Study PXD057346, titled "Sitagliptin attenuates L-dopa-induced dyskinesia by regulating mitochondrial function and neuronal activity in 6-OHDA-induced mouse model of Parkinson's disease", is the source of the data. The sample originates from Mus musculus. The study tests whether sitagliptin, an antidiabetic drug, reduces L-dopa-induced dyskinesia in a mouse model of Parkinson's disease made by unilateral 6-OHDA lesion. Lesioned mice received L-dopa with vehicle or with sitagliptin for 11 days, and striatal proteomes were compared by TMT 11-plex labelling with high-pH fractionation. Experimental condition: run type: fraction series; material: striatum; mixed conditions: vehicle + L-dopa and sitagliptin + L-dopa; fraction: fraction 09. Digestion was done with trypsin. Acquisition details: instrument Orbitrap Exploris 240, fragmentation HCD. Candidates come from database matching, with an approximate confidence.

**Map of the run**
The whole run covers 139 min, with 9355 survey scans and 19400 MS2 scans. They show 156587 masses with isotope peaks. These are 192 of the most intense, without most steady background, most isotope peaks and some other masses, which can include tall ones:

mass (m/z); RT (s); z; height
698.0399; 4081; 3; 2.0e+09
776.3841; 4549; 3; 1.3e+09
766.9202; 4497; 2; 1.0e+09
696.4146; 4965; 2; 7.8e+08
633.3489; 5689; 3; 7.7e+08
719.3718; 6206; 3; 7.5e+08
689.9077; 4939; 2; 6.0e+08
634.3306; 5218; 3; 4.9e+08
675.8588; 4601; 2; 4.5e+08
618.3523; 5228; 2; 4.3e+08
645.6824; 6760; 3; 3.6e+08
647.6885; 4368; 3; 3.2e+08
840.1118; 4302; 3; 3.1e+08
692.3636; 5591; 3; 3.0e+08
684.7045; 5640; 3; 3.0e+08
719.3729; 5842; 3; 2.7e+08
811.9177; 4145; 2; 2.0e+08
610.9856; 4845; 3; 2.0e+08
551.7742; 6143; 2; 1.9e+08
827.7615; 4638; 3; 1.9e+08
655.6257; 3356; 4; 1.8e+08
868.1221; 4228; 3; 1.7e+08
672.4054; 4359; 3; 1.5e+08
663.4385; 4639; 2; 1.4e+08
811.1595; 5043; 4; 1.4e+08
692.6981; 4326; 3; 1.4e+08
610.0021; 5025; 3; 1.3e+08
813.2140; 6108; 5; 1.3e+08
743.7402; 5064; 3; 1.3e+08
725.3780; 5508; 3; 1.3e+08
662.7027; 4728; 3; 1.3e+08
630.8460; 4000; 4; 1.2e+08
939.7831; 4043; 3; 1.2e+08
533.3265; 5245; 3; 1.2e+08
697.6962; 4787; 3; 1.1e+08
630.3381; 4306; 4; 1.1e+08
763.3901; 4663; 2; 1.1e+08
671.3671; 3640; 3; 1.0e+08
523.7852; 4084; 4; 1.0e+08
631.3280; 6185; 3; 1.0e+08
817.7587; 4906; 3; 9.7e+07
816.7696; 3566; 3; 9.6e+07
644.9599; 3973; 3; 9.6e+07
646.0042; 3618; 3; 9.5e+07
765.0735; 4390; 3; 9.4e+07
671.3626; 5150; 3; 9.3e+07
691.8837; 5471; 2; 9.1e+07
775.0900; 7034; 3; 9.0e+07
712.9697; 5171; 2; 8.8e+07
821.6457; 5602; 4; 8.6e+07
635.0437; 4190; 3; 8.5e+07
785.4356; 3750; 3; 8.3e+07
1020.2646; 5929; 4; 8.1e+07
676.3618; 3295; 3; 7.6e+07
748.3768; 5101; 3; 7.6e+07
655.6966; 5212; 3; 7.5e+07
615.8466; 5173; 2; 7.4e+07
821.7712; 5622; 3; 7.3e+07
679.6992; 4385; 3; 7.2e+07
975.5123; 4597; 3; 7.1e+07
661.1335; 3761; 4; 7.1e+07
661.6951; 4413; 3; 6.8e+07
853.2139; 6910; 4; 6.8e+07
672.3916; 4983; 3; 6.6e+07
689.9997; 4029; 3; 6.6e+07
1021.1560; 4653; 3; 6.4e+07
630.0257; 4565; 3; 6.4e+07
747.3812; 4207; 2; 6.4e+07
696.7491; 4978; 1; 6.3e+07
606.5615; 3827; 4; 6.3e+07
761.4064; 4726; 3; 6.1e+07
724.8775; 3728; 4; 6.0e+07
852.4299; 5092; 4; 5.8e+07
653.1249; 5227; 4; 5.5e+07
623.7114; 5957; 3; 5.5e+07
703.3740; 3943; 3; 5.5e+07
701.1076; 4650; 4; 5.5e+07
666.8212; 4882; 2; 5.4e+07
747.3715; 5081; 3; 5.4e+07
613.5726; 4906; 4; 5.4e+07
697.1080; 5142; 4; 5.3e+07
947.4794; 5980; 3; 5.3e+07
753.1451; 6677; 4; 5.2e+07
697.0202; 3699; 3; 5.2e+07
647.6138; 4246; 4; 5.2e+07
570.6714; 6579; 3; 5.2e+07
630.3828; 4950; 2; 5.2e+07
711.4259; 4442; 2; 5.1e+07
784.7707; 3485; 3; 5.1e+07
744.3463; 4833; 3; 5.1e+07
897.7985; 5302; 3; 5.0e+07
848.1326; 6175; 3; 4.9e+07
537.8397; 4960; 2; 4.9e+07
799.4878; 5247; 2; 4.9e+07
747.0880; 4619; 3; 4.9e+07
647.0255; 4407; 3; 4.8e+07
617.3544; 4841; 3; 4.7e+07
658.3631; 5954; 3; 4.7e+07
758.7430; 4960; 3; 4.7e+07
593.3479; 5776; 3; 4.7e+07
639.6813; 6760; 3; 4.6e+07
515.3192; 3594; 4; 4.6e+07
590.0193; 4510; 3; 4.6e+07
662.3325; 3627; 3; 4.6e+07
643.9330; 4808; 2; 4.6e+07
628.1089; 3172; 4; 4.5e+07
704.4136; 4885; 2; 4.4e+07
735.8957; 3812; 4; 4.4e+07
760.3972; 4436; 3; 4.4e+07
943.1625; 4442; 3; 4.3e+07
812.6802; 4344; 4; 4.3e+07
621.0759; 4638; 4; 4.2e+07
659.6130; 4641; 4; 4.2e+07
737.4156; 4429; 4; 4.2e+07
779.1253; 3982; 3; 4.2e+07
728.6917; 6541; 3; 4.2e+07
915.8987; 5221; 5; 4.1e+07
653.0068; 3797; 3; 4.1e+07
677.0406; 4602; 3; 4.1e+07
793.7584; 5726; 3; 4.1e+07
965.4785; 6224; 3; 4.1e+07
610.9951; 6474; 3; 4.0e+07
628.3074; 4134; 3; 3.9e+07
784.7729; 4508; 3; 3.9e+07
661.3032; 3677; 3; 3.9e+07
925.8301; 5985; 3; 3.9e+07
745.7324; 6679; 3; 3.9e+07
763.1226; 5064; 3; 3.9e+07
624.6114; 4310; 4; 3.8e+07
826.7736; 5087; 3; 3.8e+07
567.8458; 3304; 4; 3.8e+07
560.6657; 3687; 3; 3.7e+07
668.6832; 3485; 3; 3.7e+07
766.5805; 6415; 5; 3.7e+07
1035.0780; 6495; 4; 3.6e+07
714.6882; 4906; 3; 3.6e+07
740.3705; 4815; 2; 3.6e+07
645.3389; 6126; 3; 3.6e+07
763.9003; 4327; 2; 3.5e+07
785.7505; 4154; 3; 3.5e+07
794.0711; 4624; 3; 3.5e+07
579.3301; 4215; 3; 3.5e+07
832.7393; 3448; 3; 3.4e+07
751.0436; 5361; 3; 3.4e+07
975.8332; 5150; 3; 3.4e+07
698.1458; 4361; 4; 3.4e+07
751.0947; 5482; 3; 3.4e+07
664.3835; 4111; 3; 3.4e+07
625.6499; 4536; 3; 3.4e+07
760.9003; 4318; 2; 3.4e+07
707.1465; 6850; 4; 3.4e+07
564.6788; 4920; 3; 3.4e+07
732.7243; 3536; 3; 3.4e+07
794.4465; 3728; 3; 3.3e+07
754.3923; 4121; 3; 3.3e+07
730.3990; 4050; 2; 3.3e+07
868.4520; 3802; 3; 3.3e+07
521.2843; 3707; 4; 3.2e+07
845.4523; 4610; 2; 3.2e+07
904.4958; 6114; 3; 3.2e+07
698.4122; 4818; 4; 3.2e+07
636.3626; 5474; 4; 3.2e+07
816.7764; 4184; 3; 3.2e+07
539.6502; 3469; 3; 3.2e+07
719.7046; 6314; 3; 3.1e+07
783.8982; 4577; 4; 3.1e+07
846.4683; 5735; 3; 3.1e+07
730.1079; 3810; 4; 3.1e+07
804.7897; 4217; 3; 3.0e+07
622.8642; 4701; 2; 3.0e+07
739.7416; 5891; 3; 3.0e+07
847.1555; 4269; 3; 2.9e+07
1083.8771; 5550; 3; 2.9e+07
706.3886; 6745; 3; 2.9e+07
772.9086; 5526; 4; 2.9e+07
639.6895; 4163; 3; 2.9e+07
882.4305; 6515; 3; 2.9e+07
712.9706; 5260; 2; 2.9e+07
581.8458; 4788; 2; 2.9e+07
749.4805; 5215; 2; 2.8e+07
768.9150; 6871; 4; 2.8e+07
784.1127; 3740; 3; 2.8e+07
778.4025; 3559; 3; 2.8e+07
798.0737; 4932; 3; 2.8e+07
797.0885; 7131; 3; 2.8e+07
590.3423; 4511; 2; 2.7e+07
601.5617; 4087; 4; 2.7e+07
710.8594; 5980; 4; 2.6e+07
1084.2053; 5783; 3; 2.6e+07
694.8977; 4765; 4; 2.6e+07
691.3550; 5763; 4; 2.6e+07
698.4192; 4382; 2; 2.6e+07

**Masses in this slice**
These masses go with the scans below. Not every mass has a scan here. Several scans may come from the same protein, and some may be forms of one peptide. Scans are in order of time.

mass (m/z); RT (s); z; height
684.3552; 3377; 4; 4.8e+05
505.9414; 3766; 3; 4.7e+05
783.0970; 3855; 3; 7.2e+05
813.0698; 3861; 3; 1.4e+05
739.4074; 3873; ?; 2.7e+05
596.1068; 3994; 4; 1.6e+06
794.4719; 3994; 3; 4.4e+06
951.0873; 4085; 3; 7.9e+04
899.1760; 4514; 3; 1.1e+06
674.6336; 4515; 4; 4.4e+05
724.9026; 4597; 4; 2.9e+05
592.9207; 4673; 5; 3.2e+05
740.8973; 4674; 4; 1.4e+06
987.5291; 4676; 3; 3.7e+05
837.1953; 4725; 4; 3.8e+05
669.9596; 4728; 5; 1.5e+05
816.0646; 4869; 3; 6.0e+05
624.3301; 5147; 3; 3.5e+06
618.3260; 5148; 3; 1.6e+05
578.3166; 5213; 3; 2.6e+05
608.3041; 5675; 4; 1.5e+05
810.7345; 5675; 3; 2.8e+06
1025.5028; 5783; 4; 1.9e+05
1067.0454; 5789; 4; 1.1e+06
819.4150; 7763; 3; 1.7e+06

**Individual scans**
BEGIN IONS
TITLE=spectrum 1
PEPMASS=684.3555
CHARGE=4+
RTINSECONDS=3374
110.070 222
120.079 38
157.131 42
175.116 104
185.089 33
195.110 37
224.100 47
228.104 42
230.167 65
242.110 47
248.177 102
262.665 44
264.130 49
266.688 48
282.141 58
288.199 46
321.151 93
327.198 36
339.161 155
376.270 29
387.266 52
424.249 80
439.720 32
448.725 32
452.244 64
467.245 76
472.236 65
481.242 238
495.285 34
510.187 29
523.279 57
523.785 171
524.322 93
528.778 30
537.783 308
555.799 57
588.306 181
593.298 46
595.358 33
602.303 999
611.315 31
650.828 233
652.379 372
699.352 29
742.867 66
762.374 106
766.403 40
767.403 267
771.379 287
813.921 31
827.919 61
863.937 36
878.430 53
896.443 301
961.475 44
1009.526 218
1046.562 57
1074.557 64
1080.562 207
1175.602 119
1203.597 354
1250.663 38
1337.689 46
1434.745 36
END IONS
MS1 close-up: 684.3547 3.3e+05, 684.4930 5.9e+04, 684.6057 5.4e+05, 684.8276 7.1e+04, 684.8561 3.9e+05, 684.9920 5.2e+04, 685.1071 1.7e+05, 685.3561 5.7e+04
Proposed peptide: (+229.16)-RQESGSSLEPPSGLALEDGAHVLR, 99%
From: Trafficking protein particle complex subunit 10 (Trappc10, Q3TLI0)
Interpreted peaks: 602.303: b9++; 652.379: y6; 1203.597: b9; 537.783: b8++; 896.443: y8; 771.379: b13++; 767.403: y7; 481.242: b7++; 650.828: b10++; 110.070: immonium H; 1009.526: y9; 1080.562: y10; 339.161: internal PPSG; 1175.602: a9; 762.374: b13-H2O++; 175.116: y1; 524.322: y4; 742.867: b12++; 230.167: cleaved tag; 472.236: b7-H2O++; 1074.557: b8; 452.244: internal PPSGL; 827.919: b14++; 282.141: internal PPS; 1046.562: a8; 523.279: internal PPSGLA; 878.430: y8-H2O; 387.266: y3; 264.130: internal PPS-H2O; 242.110: internal PSG; 224.100: internal PSG-H2O; 593.298: b9-H2O++; 1337.689: y13; 288.199: y2; 262.665: y4++; 961.475: b7; 766.403: y15++; 1250.663: y12; 195.110: internal PP; 1434.745: y14; 595.358: y5; 185.089: internal PS; 439.720: y8-H2O++; 448.725: y8++; 528.778: b8-H2O++; 699.352: b11++

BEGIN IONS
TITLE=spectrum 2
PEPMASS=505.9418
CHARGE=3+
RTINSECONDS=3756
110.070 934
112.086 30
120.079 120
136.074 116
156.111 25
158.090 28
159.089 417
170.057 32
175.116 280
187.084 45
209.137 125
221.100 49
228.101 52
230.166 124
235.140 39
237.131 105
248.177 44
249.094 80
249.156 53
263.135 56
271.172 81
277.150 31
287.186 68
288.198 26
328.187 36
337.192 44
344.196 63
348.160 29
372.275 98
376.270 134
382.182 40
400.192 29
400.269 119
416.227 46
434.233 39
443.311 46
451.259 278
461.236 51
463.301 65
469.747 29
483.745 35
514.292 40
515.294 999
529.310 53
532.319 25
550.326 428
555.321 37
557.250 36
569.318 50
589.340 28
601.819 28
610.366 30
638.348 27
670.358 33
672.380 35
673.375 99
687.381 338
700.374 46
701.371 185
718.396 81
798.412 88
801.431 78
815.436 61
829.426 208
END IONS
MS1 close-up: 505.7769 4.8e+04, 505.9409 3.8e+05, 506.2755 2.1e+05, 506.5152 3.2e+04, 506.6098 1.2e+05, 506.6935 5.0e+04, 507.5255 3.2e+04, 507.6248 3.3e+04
Proposed peptide: (+229.16)-GIDWQHVYLR, 99%
From: G protein-coupled receptor kinase 3 (Grk3, Q3UYH7)
Interpreted peaks: 515.294: b3; 110.070: immonium H; 550.326: y4; 159.089: immonium W; 687.381: y5; 175.116: y1; 451.259: y3; 829.426: b5; 701.371: b4; 209.137: internal HV-CO; 230.166: cleaved tag; 400.269: b2; 136.074: immonium Y; 237.131: internal HV; 673.375: a4; 372.275: a2; 798.412: y6-NH3; 271.172: y2-NH3; 801.431: a5; 287.186: b1; 344.196: y5++; 815.436: y6; 263.135: internal VY; 249.156: internal YL-CO; 235.140: internal VY-CO; 434.233: y3-NH3; 483.745: b6++; 670.358: y5-NH3; 277.150: internal YL; 112.086: immonium R-NH3; 400.192: internal HVY; 158.090: y1-NH3; 288.198: y2; 532.319: y4-H2O

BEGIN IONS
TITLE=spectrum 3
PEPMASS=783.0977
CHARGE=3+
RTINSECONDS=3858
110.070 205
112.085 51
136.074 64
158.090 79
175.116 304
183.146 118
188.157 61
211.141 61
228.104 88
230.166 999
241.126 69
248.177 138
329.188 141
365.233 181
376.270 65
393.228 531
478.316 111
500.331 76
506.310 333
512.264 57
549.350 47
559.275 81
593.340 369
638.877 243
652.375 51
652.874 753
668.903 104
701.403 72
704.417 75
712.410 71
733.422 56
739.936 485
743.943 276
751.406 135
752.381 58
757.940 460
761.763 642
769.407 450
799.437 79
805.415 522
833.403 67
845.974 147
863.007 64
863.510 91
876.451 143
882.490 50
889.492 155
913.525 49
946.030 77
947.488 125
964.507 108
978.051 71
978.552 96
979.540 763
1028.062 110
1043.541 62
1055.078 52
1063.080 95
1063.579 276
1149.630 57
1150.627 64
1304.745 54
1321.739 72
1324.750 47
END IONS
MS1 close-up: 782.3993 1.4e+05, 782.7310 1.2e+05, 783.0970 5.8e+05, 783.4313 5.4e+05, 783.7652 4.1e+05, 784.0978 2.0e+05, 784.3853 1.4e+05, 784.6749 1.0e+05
Proposed peptide: (+229.16)-YISPDAAK(+229.16)PIPITEAM(+15.99)R, 99%
From: A-kinase anchor protein 10, mitochondrial (Akap10, O88845)
Interpreted peaks: 230.166: cleaved tag; 979.540: y9-CH4SO; 652.874: b8++; 761.763: parent-CH4SO+++; 393.228: b1; 805.415: b5; 757.940: b10++; 769.407: y7-CH4SO; 593.340: b3; 506.310: b2; 175.116: y1; 365.233: a1; 876.451: b6; 329.188: y3-CH4SO; 947.488: b7; 478.316: a2; 978.552: b14++ isotope; 863.510: b12++ isotope; 559.275: y5-CH4SO; 158.090: y1-NH3; 500.331: internal AAK(+229.16); 701.403: b9++; 712.410: internal PDAAK(+229.16); 978.051: b14++; 833.403: y7; 863.007: b12++; 136.074: immonium Y; 1043.541: y9; 512.264: internal PITEA; 1304.745: b8; 112.085: immonium R-NH3; 882.490: y8-CH4SO; 913.525: b13++

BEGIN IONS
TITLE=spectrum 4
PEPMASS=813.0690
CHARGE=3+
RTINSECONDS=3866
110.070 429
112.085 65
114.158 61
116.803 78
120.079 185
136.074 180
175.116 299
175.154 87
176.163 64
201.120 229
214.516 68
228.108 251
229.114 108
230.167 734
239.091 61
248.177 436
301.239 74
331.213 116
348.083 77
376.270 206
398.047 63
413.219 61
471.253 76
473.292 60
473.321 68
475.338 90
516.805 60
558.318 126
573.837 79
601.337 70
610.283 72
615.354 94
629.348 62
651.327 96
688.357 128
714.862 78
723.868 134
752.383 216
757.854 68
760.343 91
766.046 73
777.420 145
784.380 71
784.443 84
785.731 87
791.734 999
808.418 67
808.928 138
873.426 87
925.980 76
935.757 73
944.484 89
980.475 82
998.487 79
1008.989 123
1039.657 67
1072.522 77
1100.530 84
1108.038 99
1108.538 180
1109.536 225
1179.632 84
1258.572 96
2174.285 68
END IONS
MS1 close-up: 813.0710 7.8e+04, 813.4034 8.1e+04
Proposed peptide: (+229.16)-TM(+15.99)SQK(+229.16)EMEQLFSQYGR, 90%
From: ELAV-like protein 3 (Elavl3, Q60900)
Interpreted peaks: 791.734: parent-CH4SO+++; 230.167: cleaved tag; 175.116: y1; 1109.536: y9-H2O; 120.079: immonium F; 136.074: immonium Y; 331.213: b1; 1258.572: y10; 1179.632: b6; 980.475: y14++; 998.487: y8; 610.283: y5; 784.380: b9++; 112.085: immonium R-NH3

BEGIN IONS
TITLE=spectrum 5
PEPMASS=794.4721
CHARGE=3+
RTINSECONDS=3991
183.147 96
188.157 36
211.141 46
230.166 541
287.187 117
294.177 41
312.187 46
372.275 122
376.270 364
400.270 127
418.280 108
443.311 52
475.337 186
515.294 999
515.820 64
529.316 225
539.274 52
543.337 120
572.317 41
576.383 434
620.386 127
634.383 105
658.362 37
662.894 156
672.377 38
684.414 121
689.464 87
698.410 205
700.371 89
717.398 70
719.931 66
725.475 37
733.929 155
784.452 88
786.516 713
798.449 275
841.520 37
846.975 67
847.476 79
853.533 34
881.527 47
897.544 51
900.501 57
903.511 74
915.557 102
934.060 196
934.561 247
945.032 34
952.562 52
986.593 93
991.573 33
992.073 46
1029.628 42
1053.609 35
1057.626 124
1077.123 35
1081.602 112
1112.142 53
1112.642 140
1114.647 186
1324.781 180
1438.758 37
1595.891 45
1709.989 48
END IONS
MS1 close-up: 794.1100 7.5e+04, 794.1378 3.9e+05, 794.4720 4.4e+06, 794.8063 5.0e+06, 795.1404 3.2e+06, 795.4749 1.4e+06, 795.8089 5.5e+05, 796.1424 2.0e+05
Proposed peptide: (+229.16)-GLN(+0.98)GQK(+229.16)PLGAAEPITVK(+229.16), 99%
From: ELAV-like protein 3 (Elavl3, Q60900)
Interpreted peaks: 515.294: b3; 786.516: y5; 230.166: cleaved tag; 576.383: y3; 376.270: y1; 798.449: b12++; 934.561: y14++ isotope; 529.316: b6++; 698.410: b10++; 934.060: y14++; 1114.647: y9; 475.337: y2; 1324.781: b9; 662.894: b9++; 733.929: b11++; 400.270: b2; 1057.626: b6; 372.275: a2; 543.337: internal GQK(+229.16); 287.187: b1; 634.383: b8++; 915.557: y6; 183.147: internal PL-CO; 986.593: y7; 700.371: b5; 689.464: y4; 847.476: b13++ isotope; 903.511: b14++; 846.975: b13++; 539.274: internal PLGAAE; 897.544: y6-H2O; 211.141: internal PL; 992.073: y15++ isotope; 312.187: internal PIT; 1595.891: b12; 1029.628: a6; 572.317: b4; 294.177: internal PIT-H2O; 672.377: a5; 841.520: y12++; 658.362: internal N(+0.98)GQK(+229.16); 945.032: b15-H2O++; 991.573: y15++

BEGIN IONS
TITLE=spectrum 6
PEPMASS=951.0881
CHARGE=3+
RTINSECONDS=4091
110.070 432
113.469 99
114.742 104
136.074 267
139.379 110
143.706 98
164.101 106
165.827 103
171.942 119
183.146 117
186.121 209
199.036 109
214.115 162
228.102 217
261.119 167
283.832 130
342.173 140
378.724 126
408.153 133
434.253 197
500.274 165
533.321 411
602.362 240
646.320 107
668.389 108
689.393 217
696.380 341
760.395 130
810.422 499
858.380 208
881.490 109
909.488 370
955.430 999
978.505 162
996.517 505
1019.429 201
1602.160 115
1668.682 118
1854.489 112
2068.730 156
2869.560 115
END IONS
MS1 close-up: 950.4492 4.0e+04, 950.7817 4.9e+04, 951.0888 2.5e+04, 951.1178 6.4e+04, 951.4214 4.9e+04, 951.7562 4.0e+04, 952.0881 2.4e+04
Proposed peptide: (+229.16)-GFVYNVSPYM(+15.99)EYHPGGEDELM(+15.99)R, 90%
From: Cytochrome b5 reductase 4 (Cyb5r4, Q3TDX8)
Interpreted peaks: 955.430: y9-CH4SO; 996.517: b7; 810.422: b5; 110.070: immonium H; 533.321: b3; 909.488: b6; 696.380: b4; 136.074: immonium Y; 858.380: y8-CH4SO; 1019.429: y9; 434.253: b2; 500.274: y4-CH4SO; 978.505: b7-H2O; 408.153: internal PYM(+15.99); 881.490: a6; 668.389: a4

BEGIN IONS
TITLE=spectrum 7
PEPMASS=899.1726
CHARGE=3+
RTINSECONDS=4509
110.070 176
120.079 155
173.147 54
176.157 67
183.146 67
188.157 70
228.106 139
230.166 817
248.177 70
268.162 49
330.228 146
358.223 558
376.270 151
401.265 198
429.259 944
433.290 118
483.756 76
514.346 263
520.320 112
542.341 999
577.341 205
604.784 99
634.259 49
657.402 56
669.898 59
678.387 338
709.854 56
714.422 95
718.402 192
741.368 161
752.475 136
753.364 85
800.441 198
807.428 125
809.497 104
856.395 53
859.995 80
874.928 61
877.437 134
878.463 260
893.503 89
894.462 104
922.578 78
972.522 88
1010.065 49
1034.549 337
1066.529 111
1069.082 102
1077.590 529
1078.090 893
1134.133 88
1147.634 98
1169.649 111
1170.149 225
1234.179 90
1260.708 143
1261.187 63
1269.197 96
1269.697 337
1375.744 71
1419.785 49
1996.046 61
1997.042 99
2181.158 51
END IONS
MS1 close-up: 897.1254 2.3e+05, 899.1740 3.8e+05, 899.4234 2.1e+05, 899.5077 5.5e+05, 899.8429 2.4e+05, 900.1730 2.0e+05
Proposed peptide: (+229.16)-QAIPIGLQNRDIIGVAETGSGK(+229.16), 99%
From: Probable ATP-dependent RNA helicase DDX23 (Ddx23, D3Z0M9)
Interpreted peaks: 542.341: b3; 429.259: b2; 1078.090: y19++ isotope; 230.166: cleaved tag; 358.223: b1; 1077.590: y19++; 678.387: y5; 1034.549: y9; 514.346: a3; 878.463: y7; 1170.149: y21++ isotope; 577.341: y4; 401.265: a2; 718.402: b11++; 376.270: y1; 330.228: a1; 1260.708: y11; 752.475: b5; 807.428: y6; 433.290: y2; 520.320: y3; 1169.649: y21++; 809.497: b6; 1069.082: y19-NH3++; 1147.634: y10; 893.503: parent-NH3+++; 1134.133: y20++; 972.522: y17++; 859.995: b14++; 922.578: b7; 1375.744: y12; 268.162: internal PIG

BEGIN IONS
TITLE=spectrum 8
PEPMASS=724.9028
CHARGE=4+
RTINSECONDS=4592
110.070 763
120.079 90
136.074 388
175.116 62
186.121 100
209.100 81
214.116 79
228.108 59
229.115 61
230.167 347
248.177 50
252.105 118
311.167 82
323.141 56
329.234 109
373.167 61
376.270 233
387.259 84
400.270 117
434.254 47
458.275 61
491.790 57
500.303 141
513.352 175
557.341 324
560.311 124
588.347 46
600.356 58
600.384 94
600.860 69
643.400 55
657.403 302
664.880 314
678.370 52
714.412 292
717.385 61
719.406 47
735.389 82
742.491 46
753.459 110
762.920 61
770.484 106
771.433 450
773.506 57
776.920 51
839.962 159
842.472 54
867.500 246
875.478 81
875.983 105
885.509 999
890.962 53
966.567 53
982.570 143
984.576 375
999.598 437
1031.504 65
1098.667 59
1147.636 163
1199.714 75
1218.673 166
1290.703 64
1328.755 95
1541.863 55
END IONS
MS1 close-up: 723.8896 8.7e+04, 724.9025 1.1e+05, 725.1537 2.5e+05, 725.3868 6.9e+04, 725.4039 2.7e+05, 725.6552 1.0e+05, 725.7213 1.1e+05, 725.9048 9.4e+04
Proposed peptide: (+229.16)-VALSGLDVYAHNVETVPELQRK(+229.16), 99%
From: Lipoyl synthase, mitochondrial (Lias, Q99M04)
Interpreted peaks: 885.509: b7; 110.070: immonium H; 771.433: y11++; 999.598: y6; 136.074: immonium Y; 984.576: b8; 230.167: cleaved tag; 664.880: y9++; 657.403: b5; 714.412: y10++; 867.500: b7-H2O; 376.270: y1; 513.352: b3; 1218.673: b10; 1147.636: b9; 839.962: y12++; 982.570: y6-NH3; 500.303: y6++; 560.311: y12+++; 252.105: internal HN; 400.270: b2; 329.234: b1; 770.484: b6; 875.983: y13++ isotope; 186.121: internal NV-CO; 1328.755: y9; 600.384: b4; 387.259: y4++; 735.389: b12++; 875.478: y13++; 209.100: internal AH; 214.116: internal NV; 1199.714: y8; 600.860: y8++ isotope; 229.115: internal LD; 762.920: y11-NH3++; 373.167: internal SGLD; 1098.667: y7; 600.356: y8++; 491.790: y6-NH3++; 773.506: y4; 323.141: internal AHN; 1541.863: y11; 643.400: y3-NH3; 890.962: b15-H2O++; 966.567: b8-H2O; 678.370: b11++; 742.491: a6

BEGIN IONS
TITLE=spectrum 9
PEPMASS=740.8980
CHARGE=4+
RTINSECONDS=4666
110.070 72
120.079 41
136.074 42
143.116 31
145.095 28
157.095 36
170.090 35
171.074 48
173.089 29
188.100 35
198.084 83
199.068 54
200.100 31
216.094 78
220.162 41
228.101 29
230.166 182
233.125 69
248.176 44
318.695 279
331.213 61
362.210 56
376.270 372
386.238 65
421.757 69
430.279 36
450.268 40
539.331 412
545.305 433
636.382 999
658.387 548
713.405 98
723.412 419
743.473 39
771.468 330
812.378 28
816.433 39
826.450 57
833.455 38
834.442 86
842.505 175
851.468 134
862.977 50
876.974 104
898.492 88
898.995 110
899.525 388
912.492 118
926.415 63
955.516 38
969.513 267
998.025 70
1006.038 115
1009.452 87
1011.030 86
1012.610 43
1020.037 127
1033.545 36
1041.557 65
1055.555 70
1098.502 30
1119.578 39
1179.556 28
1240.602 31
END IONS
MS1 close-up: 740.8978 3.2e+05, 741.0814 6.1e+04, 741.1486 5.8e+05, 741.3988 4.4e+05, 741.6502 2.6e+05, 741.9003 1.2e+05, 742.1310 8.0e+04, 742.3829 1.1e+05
Proposed peptide: (+229.16)-TVDLLAGLGAERPETANTAQSPYK(+229.16), 99%
From: Trafficking protein particle complex subunit 10 (Trappc10, Q3TLI0)
Interpreted peaks: 636.382: y3; 658.387: b4; 545.305: b3; 723.412: y4; 539.331: y2; 899.525: b7; 376.270: y1; 771.468: b5; 318.695: y3++; 969.513: b17++; 230.166: cleaved tag; 842.505: b6; 851.468: y5; 1020.037: b18++; 912.492: b16++; 876.974: b15++; 713.405: b12++; 1011.030: b18-H2O++; 834.442: y5-NH3; 198.084: internal NT-H2O; 216.094: internal NT; 1055.555: b19++; 331.213: b1; 826.450: b14++; 362.210: y4++; 1012.610: b8; 136.074: immonium Y; 1119.578: b20++; 743.473: a5; 833.455: y5-H2O; 430.279: b2; 188.100: internal NT-CO; 200.100: internal AQ; 173.089: internal TA; 145.095: internal TA-CO

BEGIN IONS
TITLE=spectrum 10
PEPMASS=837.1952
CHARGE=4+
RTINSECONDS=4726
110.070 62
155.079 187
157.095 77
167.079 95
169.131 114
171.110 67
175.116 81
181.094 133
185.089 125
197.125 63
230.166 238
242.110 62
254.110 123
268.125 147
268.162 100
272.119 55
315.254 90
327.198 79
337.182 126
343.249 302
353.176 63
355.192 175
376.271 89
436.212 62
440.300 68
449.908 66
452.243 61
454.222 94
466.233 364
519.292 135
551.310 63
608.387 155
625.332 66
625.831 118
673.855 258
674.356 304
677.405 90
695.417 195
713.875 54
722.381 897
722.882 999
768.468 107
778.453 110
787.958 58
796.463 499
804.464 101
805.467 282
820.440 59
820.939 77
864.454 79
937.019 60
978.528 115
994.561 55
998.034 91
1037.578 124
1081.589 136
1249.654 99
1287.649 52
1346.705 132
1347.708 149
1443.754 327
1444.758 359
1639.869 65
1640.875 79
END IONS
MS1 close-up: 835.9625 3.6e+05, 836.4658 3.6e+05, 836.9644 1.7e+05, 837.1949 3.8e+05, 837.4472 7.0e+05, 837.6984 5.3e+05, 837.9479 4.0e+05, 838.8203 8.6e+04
Proposed peptide: (+229.16)-LPPASTPTSPSSPGLSPVPPPDK(+229.16)VDGFSR, 99%
From: Serine/threonine-protein phosphatase 2A 56 kDa regulatory subunit beta isoform (Ppp2r5b, Q6PD28)
Interpreted peaks: 722.882: y11++ isotope; 722.381: y11++; 796.463: b6; 466.233: y4; 1444.758: y11 isotope; 1443.754: y11; 674.356: y10++ isotope; 343.249: b1; 673.855: y10++; 230.166: cleaved tag; 695.417: b5; 155.079: internal PG; 355.192: internal SPGL; 608.387: b4; 1347.708: y10 isotope; 1081.589: b9; 519.292: y7++; 1346.705: y10; 185.089: internal SP; 1037.578: y7; 254.110: internal SPS-H2O; 169.131: internal PV-CO; 778.453: b6-H2O; 768.468: a6; 268.162: internal PGL; 1249.654: y9; 167.079: internal SP-H2O; 454.222: internal PPAST; 677.405: b5-H2O; 315.254: a1; 175.116: y1; 1640.875: y13 isotope; 820.939: y13++ isotope; 157.095: internal SP-CO; 440.300: b2; 171.110: internal GL; 625.332: y9++; 1639.869: y13; 197.125: internal PV; 353.176: internal PPAS; 551.310: internal PGLSPV; 242.110: internal SPG; 452.243: internal PGLSP; 820.440: y13++; 994.561: b8; 272.119: internal SPS; 713.875: y11-NH3++

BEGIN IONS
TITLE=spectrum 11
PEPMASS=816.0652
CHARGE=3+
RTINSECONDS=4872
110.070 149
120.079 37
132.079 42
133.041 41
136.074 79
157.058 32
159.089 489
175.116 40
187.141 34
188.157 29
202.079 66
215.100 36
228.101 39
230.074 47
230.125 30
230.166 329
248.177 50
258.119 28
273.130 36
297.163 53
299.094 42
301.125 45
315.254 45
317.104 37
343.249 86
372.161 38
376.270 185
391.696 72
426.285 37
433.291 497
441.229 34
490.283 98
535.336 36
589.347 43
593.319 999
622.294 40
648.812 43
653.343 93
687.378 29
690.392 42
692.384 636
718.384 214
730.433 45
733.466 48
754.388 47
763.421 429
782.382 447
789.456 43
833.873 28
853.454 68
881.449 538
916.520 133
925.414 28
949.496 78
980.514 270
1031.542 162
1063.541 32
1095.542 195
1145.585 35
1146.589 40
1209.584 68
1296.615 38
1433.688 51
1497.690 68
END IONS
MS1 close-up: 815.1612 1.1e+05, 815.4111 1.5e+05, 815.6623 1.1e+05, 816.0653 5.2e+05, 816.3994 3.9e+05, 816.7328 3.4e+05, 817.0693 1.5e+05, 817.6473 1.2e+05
Proposed peptide: (+229.16)-LM(+15.99)YEVVDNSSNWAVC(+57.02)GK(+229.16), 99%
From: Trafficking protein particle complex subunit 10 (Trappc10, Q3TLI0)
Interpreted peaks: 593.319: y3; 692.384: y4; 881.449: b5; 433.291: y2; 159.089: immonium W; 782.382: b4; 763.421: y5; 230.166: cleaved tag; 980.514: b6; 718.384: b4-CH4SO; 1095.542: b7; 376.270: y1; 1031.542: b7-CH4SO; 916.520: b6-CH4SO; 490.283: b2; 653.343: b3; 343.249: b1; 136.074: immonium Y; 949.496: y6; 1209.584: b8; 1497.690: b11; 853.454: a5; 202.079: internal NS; 297.163: y3++; 1433.688: b11-CH4SO; 230.074: internal DN; 754.388: a4; 301.125: internal NW; 315.254: a1; 589.347: b3-CH4SO; 299.094: internal DNS-H2O; 133.041: immonium C(cam); 1146.589: b8-CH4SO isotope; 1296.615: b9; 372.161: internal NWA; 426.285: b2-CH4SO; 317.104: internal DNS; 215.100: internal VD; 273.130: internal NW-CO; 1145.585: b8-CH4SO; 1063.541: y7; 230.125: internal WA-CO; 258.119: internal WA

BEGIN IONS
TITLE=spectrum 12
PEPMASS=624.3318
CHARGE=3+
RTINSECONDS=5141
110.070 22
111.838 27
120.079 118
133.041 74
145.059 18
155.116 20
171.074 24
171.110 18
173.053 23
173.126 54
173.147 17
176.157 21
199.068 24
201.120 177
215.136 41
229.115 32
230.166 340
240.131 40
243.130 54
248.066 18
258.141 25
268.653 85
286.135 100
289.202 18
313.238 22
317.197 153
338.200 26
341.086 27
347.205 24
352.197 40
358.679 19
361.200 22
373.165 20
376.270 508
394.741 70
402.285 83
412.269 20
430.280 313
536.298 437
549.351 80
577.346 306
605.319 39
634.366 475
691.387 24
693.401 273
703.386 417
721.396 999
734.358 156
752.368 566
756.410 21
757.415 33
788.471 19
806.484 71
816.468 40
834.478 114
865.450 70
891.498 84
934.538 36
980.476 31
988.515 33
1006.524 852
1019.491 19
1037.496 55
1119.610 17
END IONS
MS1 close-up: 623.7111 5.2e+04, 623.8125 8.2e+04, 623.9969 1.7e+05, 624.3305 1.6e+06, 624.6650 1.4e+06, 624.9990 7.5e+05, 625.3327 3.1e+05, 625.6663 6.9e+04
Proposed peptide: (+229.16)-SLFGSIGDIESC(+57.02)K(+229.16), 99%
From: ELAV-like protein 3 (Elavl3, Q60900)
Interpreted peaks: 721.396: b5; 1006.524: b8; 752.368: y4; 376.270: y1; 634.366: b4; 536.298: y2; 703.386: b5-H2O; 230.166: cleaved tag; 430.280: b2; 577.346: b3; 693.401: a5; 201.120: internal SI; 734.358: y4-H2O; 317.197: b1; 120.079: immonium F; 834.478: b6; 286.135: internal IGD; 268.653: y2++; 891.498: b7; 402.285: a2; 549.351: a3; 133.041: immonium C(cam); 806.484: a6; 865.450: y5; 1037.496: y7; 173.126: internal SI-CO; 243.130: internal IE; 215.136: internal IE-CO; 240.131: internal GSI-H2O; 816.468: b6-H2O; 605.319: y3-H2O; 988.515: b8-H2O; 229.115: internal DI; 980.476: y6; 258.141: internal GSI; 173.053: internal GD; 373.165: internal SIGD; 412.269: b2-H2O; 1019.491: y7-H2O; 289.202: a1; 248.066: internal SC(+57.02); 145.059: internal GS; 171.110: internal IG; 1119.610: b9

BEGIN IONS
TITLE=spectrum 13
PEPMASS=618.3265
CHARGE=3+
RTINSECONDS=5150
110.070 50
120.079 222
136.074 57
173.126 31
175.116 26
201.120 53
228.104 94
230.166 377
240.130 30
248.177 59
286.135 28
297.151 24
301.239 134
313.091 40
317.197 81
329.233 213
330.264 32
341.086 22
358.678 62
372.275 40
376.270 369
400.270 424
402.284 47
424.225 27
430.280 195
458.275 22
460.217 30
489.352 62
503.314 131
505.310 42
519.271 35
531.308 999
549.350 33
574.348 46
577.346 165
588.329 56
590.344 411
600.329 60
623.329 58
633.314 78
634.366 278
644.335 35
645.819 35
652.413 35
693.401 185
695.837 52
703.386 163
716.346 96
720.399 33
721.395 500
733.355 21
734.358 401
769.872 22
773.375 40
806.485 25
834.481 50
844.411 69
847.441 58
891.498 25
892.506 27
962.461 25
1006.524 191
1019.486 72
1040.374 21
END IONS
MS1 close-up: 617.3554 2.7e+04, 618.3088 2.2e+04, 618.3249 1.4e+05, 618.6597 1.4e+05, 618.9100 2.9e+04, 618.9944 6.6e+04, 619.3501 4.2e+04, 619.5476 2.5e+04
Compared with scan 12, the neutral mass is about 18.02 Da lighter. Shared peaks include that scan's b2, b3, b4, b5, b6, b7, b8 and y1. Shifted by that mass: scan 12's y4 to 734.358, y5 to 847.441, y6 to 962.461, y7 to 1019.486.
Proposed peptide: (+229.16)-SLFGSIGDIE(-18.01)SC(+57.02)K(+229.16), 80% / (+229.16)-SLFGSIGDIES(-18.01)C(+57.02)K(+229.16), 5%
The doubt is over which residue is modified.
From: ELAV-like protein 3 (Elavl3, Q60900)
Interpreted peaks (first sequence): 721.395: b5; 734.358: y4; 230.166: cleaved tag; 376.270: y1; 634.366: b4; 120.079: immonium F; 430.280: b2; 1006.524: b8; 693.401: a5; 577.346: b3; 703.386: b5-H2O; 716.346: y4-H2O; 317.197: b1; 1019.486: y7; 358.678: y4-H2O++; 847.441: y5; 623.329: y3; 201.120: internal SI; 834.481: b6; 402.284: a2; 519.271: y2-NH3; 549.350: a3; 173.126: internal SI-CO; 286.135: internal IGD; 892.506: b7 isotope; 424.225: y5++; 806.485: a6; 962.461: y6; 891.498: b7

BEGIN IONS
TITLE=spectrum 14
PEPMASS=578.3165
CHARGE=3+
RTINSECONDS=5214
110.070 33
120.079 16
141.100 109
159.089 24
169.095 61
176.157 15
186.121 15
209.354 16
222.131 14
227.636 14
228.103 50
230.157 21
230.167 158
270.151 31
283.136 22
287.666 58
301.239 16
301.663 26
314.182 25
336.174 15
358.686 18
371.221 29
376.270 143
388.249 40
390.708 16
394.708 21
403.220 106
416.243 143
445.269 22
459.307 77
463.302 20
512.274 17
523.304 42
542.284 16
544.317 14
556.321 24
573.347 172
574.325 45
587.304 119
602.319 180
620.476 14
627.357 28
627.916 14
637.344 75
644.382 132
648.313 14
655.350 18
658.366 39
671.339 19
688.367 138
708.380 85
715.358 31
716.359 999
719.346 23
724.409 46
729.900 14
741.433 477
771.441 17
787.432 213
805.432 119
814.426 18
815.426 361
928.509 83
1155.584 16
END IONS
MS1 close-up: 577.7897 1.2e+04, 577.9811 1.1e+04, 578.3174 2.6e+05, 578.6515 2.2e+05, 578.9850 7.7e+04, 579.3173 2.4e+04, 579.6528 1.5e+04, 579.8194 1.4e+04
Proposed peptide: (+229.16)-WWNVLPANM(+15.99)K(+229.16), 99%
From: Endosome/lysosome-associated apoptosis and autophagy regulator family member 2 (Elapor2, Q3UZV7)
Interpreted peaks: 716.359: b3; 741.433: y5-CH4SO; 815.426: b4; 787.432: a4; 602.319: b2; 573.347: y3-CH4SO; 230.167: cleaved tag; 416.243: b1; 376.270: y1; 688.367: a3; 644.382: y4-CH4SO; 805.432: y5; 141.100: internal PA-CO; 403.220: y5++; 708.380: y4; 928.509: b5; 459.307: y2-CH4SO; 637.344: y3; 169.095: internal PA; 574.325: a2; 523.304: y2; 388.249: a1; 371.221: y5-CH4SO++; 159.089: immonium W; 283.136: internal PAN; 394.708: y5-NH3++

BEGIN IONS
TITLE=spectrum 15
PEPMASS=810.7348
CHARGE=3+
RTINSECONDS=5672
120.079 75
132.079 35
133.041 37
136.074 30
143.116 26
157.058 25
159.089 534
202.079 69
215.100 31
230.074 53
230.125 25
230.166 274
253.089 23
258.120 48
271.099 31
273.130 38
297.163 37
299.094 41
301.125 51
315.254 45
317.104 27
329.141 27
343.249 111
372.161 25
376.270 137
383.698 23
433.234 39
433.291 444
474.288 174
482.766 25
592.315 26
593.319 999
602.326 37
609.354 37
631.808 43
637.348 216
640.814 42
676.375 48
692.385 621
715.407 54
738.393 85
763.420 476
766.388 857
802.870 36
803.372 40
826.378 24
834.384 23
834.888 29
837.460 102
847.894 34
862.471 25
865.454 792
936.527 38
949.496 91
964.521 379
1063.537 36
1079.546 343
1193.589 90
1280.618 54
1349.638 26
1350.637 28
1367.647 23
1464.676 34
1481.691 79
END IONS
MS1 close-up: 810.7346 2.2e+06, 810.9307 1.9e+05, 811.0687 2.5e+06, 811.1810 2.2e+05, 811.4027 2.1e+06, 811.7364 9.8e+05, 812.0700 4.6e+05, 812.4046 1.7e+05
Compared with scan 11, the neutral mass is about 15.99 Da lighter. Shared peaks include that scan's y1, y2, y3, y3++, y4, y5, y6 and y7. Moved by the same mass: that scan's b2 to 474.288, b3 to 637.348, b4 to 766.388, b5 to 865.454, b6 to 964.521.
Proposed peptide: (+229.16)-LMYEVVDNSSNWAVC(+57.02)GK(+229.16), 99%
From: Trafficking protein particle complex subunit 10 (Trappc10, Q3TLI0)
Interpreted peaks: 593.319: y3; 766.388: b4; 865.454: b5; 692.385: y4; 159.089: immonium W; 763.420: y5; 433.291: y2; 964.521: b6; 1079.546: b7; 230.166: cleaved tag; 637.348: b3; 474.288: b2; 376.270: y1; 343.249: b1; 837.460: a5; 949.496: y6; 1193.589: b8; 738.393: a4; 1481.691: b11; 202.079: internal NS; 1280.618: b9; 230.074: internal DN; 301.125: internal NW; 258.120: internal WA; 315.254: a1; 299.094: internal DNS-H2O; 936.527: a6; 273.130: internal NW-CO; 609.354: a3; 297.163: y3++; 133.041: immonium C(cam); 1063.537: y7; 1464.676: b11-NH3; 215.100: internal VD; 136.074: immonium Y; 1350.637: b10-H2O isotope; 317.104: internal DNS; 329.141: internal VDN; 1349.638: b10-H2O; 230.125: internal WA-CO; 372.161: internal NWA; 1367.647: b10

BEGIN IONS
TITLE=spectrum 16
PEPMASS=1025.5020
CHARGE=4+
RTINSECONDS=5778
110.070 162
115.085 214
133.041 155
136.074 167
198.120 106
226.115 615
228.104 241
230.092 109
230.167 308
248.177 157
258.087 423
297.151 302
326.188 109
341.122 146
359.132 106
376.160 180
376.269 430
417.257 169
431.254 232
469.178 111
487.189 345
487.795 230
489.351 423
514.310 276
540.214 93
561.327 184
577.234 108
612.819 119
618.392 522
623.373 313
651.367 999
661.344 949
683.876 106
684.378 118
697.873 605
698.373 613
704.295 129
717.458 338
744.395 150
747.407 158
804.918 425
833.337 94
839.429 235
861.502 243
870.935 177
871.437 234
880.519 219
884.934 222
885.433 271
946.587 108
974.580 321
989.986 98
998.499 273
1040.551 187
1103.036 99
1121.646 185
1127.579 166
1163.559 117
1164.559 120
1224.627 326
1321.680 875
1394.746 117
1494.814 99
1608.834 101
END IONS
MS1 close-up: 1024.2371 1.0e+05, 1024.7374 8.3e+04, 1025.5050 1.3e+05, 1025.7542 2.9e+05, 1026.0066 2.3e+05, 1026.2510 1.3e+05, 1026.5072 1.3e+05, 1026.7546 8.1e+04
Proposed peptide: (+229.16)-LGNHPLLFSGEVDC(+57.02)LNPQAPC(+57.02)TQPPSC(+57.02)YVELK(+229.16), 99%
From: Decapping and exoribonuclease protein (Dxo, O70348)
Interpreted peaks: 651.367: b4; 661.344: y9++; 1321.680: y9; 226.115: internal PQ; 698.373: b11++ isotope; 697.873: b11++; 618.392: y3; 376.269: y1; 804.918: b13++; 489.351: y2; 258.087: internal PC(+57.02); 487.189: internal PC(+57.02)TQ; 717.458: y4; 1224.627: y8; 974.580: b7; 623.373: a4; 230.167: cleaved tag; 297.151: internal PQA; 514.310: b3; 998.499: b16++; 885.433: b14++ isotope; 861.502: b6; 431.254: b6++; 487.795: b7++; 884.934: b14++; 880.519: y5; 1040.551: y6; 1121.646: b8; 561.327: b8++; 136.074: immonium Y; 1127.579: y7; 110.070: immonium H; 747.407: b12++; 133.041: immonium C(cam); 341.122: internal PC(+57.02)T-H2O; 704.295: internal PPSC(+57.02)YV; 612.819: y8++; 1394.746: b11; 230.092: internal PC(+57.02)-CO; 326.188: b4++; 946.587: a7; 359.132: internal PC(+57.02)T; 198.120: internal PQ-CO; 1608.834: b13; 989.986: b16-NH3++

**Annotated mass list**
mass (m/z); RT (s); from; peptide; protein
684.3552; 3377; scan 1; (+229.16)-RQESGSSLEPPSGLALEDGAHVLR; Trappc10
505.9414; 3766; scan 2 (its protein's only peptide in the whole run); (+229.16)-GIDWQHVYLR; Grk3 (rests on one peptide)
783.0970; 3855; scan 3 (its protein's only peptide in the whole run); (+229.16)-YISPDAAK(+229.16)PIPITEAM(+15.99)R; Akap10 (rests on one peptide)
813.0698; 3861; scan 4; (+229.16)-TM(+15.99)SQK(+229.16)EMEQLFSQYGR; Elavl3
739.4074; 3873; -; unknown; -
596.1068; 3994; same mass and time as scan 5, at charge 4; (+229.16)-GLN(+0.98)GQK(+229.16)PLGAAEPITVK(+229.16); Elavl3
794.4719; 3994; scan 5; (+229.16)-GLN(+0.98)GQK(+229.16)PLGAAEPITVK(+229.16); Elavl3
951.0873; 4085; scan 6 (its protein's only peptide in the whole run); (+229.16)-GFVYNVSPYM(+15.99)EYHPGGEDELM(+15.99)R; Cyb5r4 (rests on one peptide)
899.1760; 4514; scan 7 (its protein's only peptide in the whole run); (+229.16)-QAIPIGLQNRDIIGVAETGSGK(+229.16); Ddx23 (rests on one peptide)
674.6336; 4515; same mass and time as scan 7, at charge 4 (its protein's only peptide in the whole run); (+229.16)-QAIPIGLQNRDIIGVAETGSGK(+229.16); Ddx23 (rests on one peptide)
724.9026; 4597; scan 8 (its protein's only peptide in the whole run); (+229.16)-VALSGLDVYAHNVETVPELQRK(+229.16); Lias (rests on one peptide)
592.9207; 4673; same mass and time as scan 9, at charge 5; (+229.16)-TVDLLAGLGAERPETANTAQSPYK(+229.16); Trappc10
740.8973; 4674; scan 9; (+229.16)-TVDLLAGLGAERPETANTAQSPYK(+229.16); Trappc10
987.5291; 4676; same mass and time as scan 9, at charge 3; (+229.16)-TVDLLAGLGAERPETANTAQSPYK(+229.16); Trappc10
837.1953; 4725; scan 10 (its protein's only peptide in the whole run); (+229.16)-LPPASTPTSPSSPGLSPVPPPDK(+229.16)VDGFSR; Ppp2r5b (rests on one peptide)
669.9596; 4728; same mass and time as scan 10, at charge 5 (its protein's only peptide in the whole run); (+229.16)-LPPASTPTSPSSPGLSPVPPPDK(+229.16)VDGFSR; Ppp2r5b (rests on one peptide)
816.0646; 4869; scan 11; (+229.16)-LM(+15.99)YEVVDNSSNWAVC(+57.02)GK(+229.16); Trappc10
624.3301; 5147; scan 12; (+229.16)-SLFGSIGDIESC(+57.02)K(+229.16); Elavl3
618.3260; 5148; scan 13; (+229.16)-SLFGSIGDIE(-18.01)SC(+57.02)K(+229.16) (site uncertain); Elavl3
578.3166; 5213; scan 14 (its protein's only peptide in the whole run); (+229.16)-WWNVLPANM(+15.99)K(+229.16); Elapor2 (rests on one peptide)
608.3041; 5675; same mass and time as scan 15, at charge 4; (+229.16)-LMYEVVDNSSNWAVC(+57.02)GK(+229.16); Trappc10
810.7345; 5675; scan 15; (+229.16)-LMYEVVDNSSNWAVC(+57.02)GK(+229.16); Trappc10
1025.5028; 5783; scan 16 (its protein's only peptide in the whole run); (+229.16)-LGNHPLLFSGEVDC(+57.02)LNPQAPC(+57.02)TQPPSC(+57.02)YVELK(+229.16); Dxo (rests on one peptide)
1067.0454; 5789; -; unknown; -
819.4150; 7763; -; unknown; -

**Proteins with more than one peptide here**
- Scans 1, 9, 11 and 15: 3 peptides of Trafficking protein particle complex subunit 10 (Trappc10, Q3TLI0). These scans cover residues 419-442, 704-727 and 1111-1127 of its 1258 residues.
- Scans 4, 5, 12 and 13: 3 peptides of ELAV-like protein 3 (Elavl3, Q60900). These scans cover residues 57-69, 135-150 and 185-201 of its 367 residues.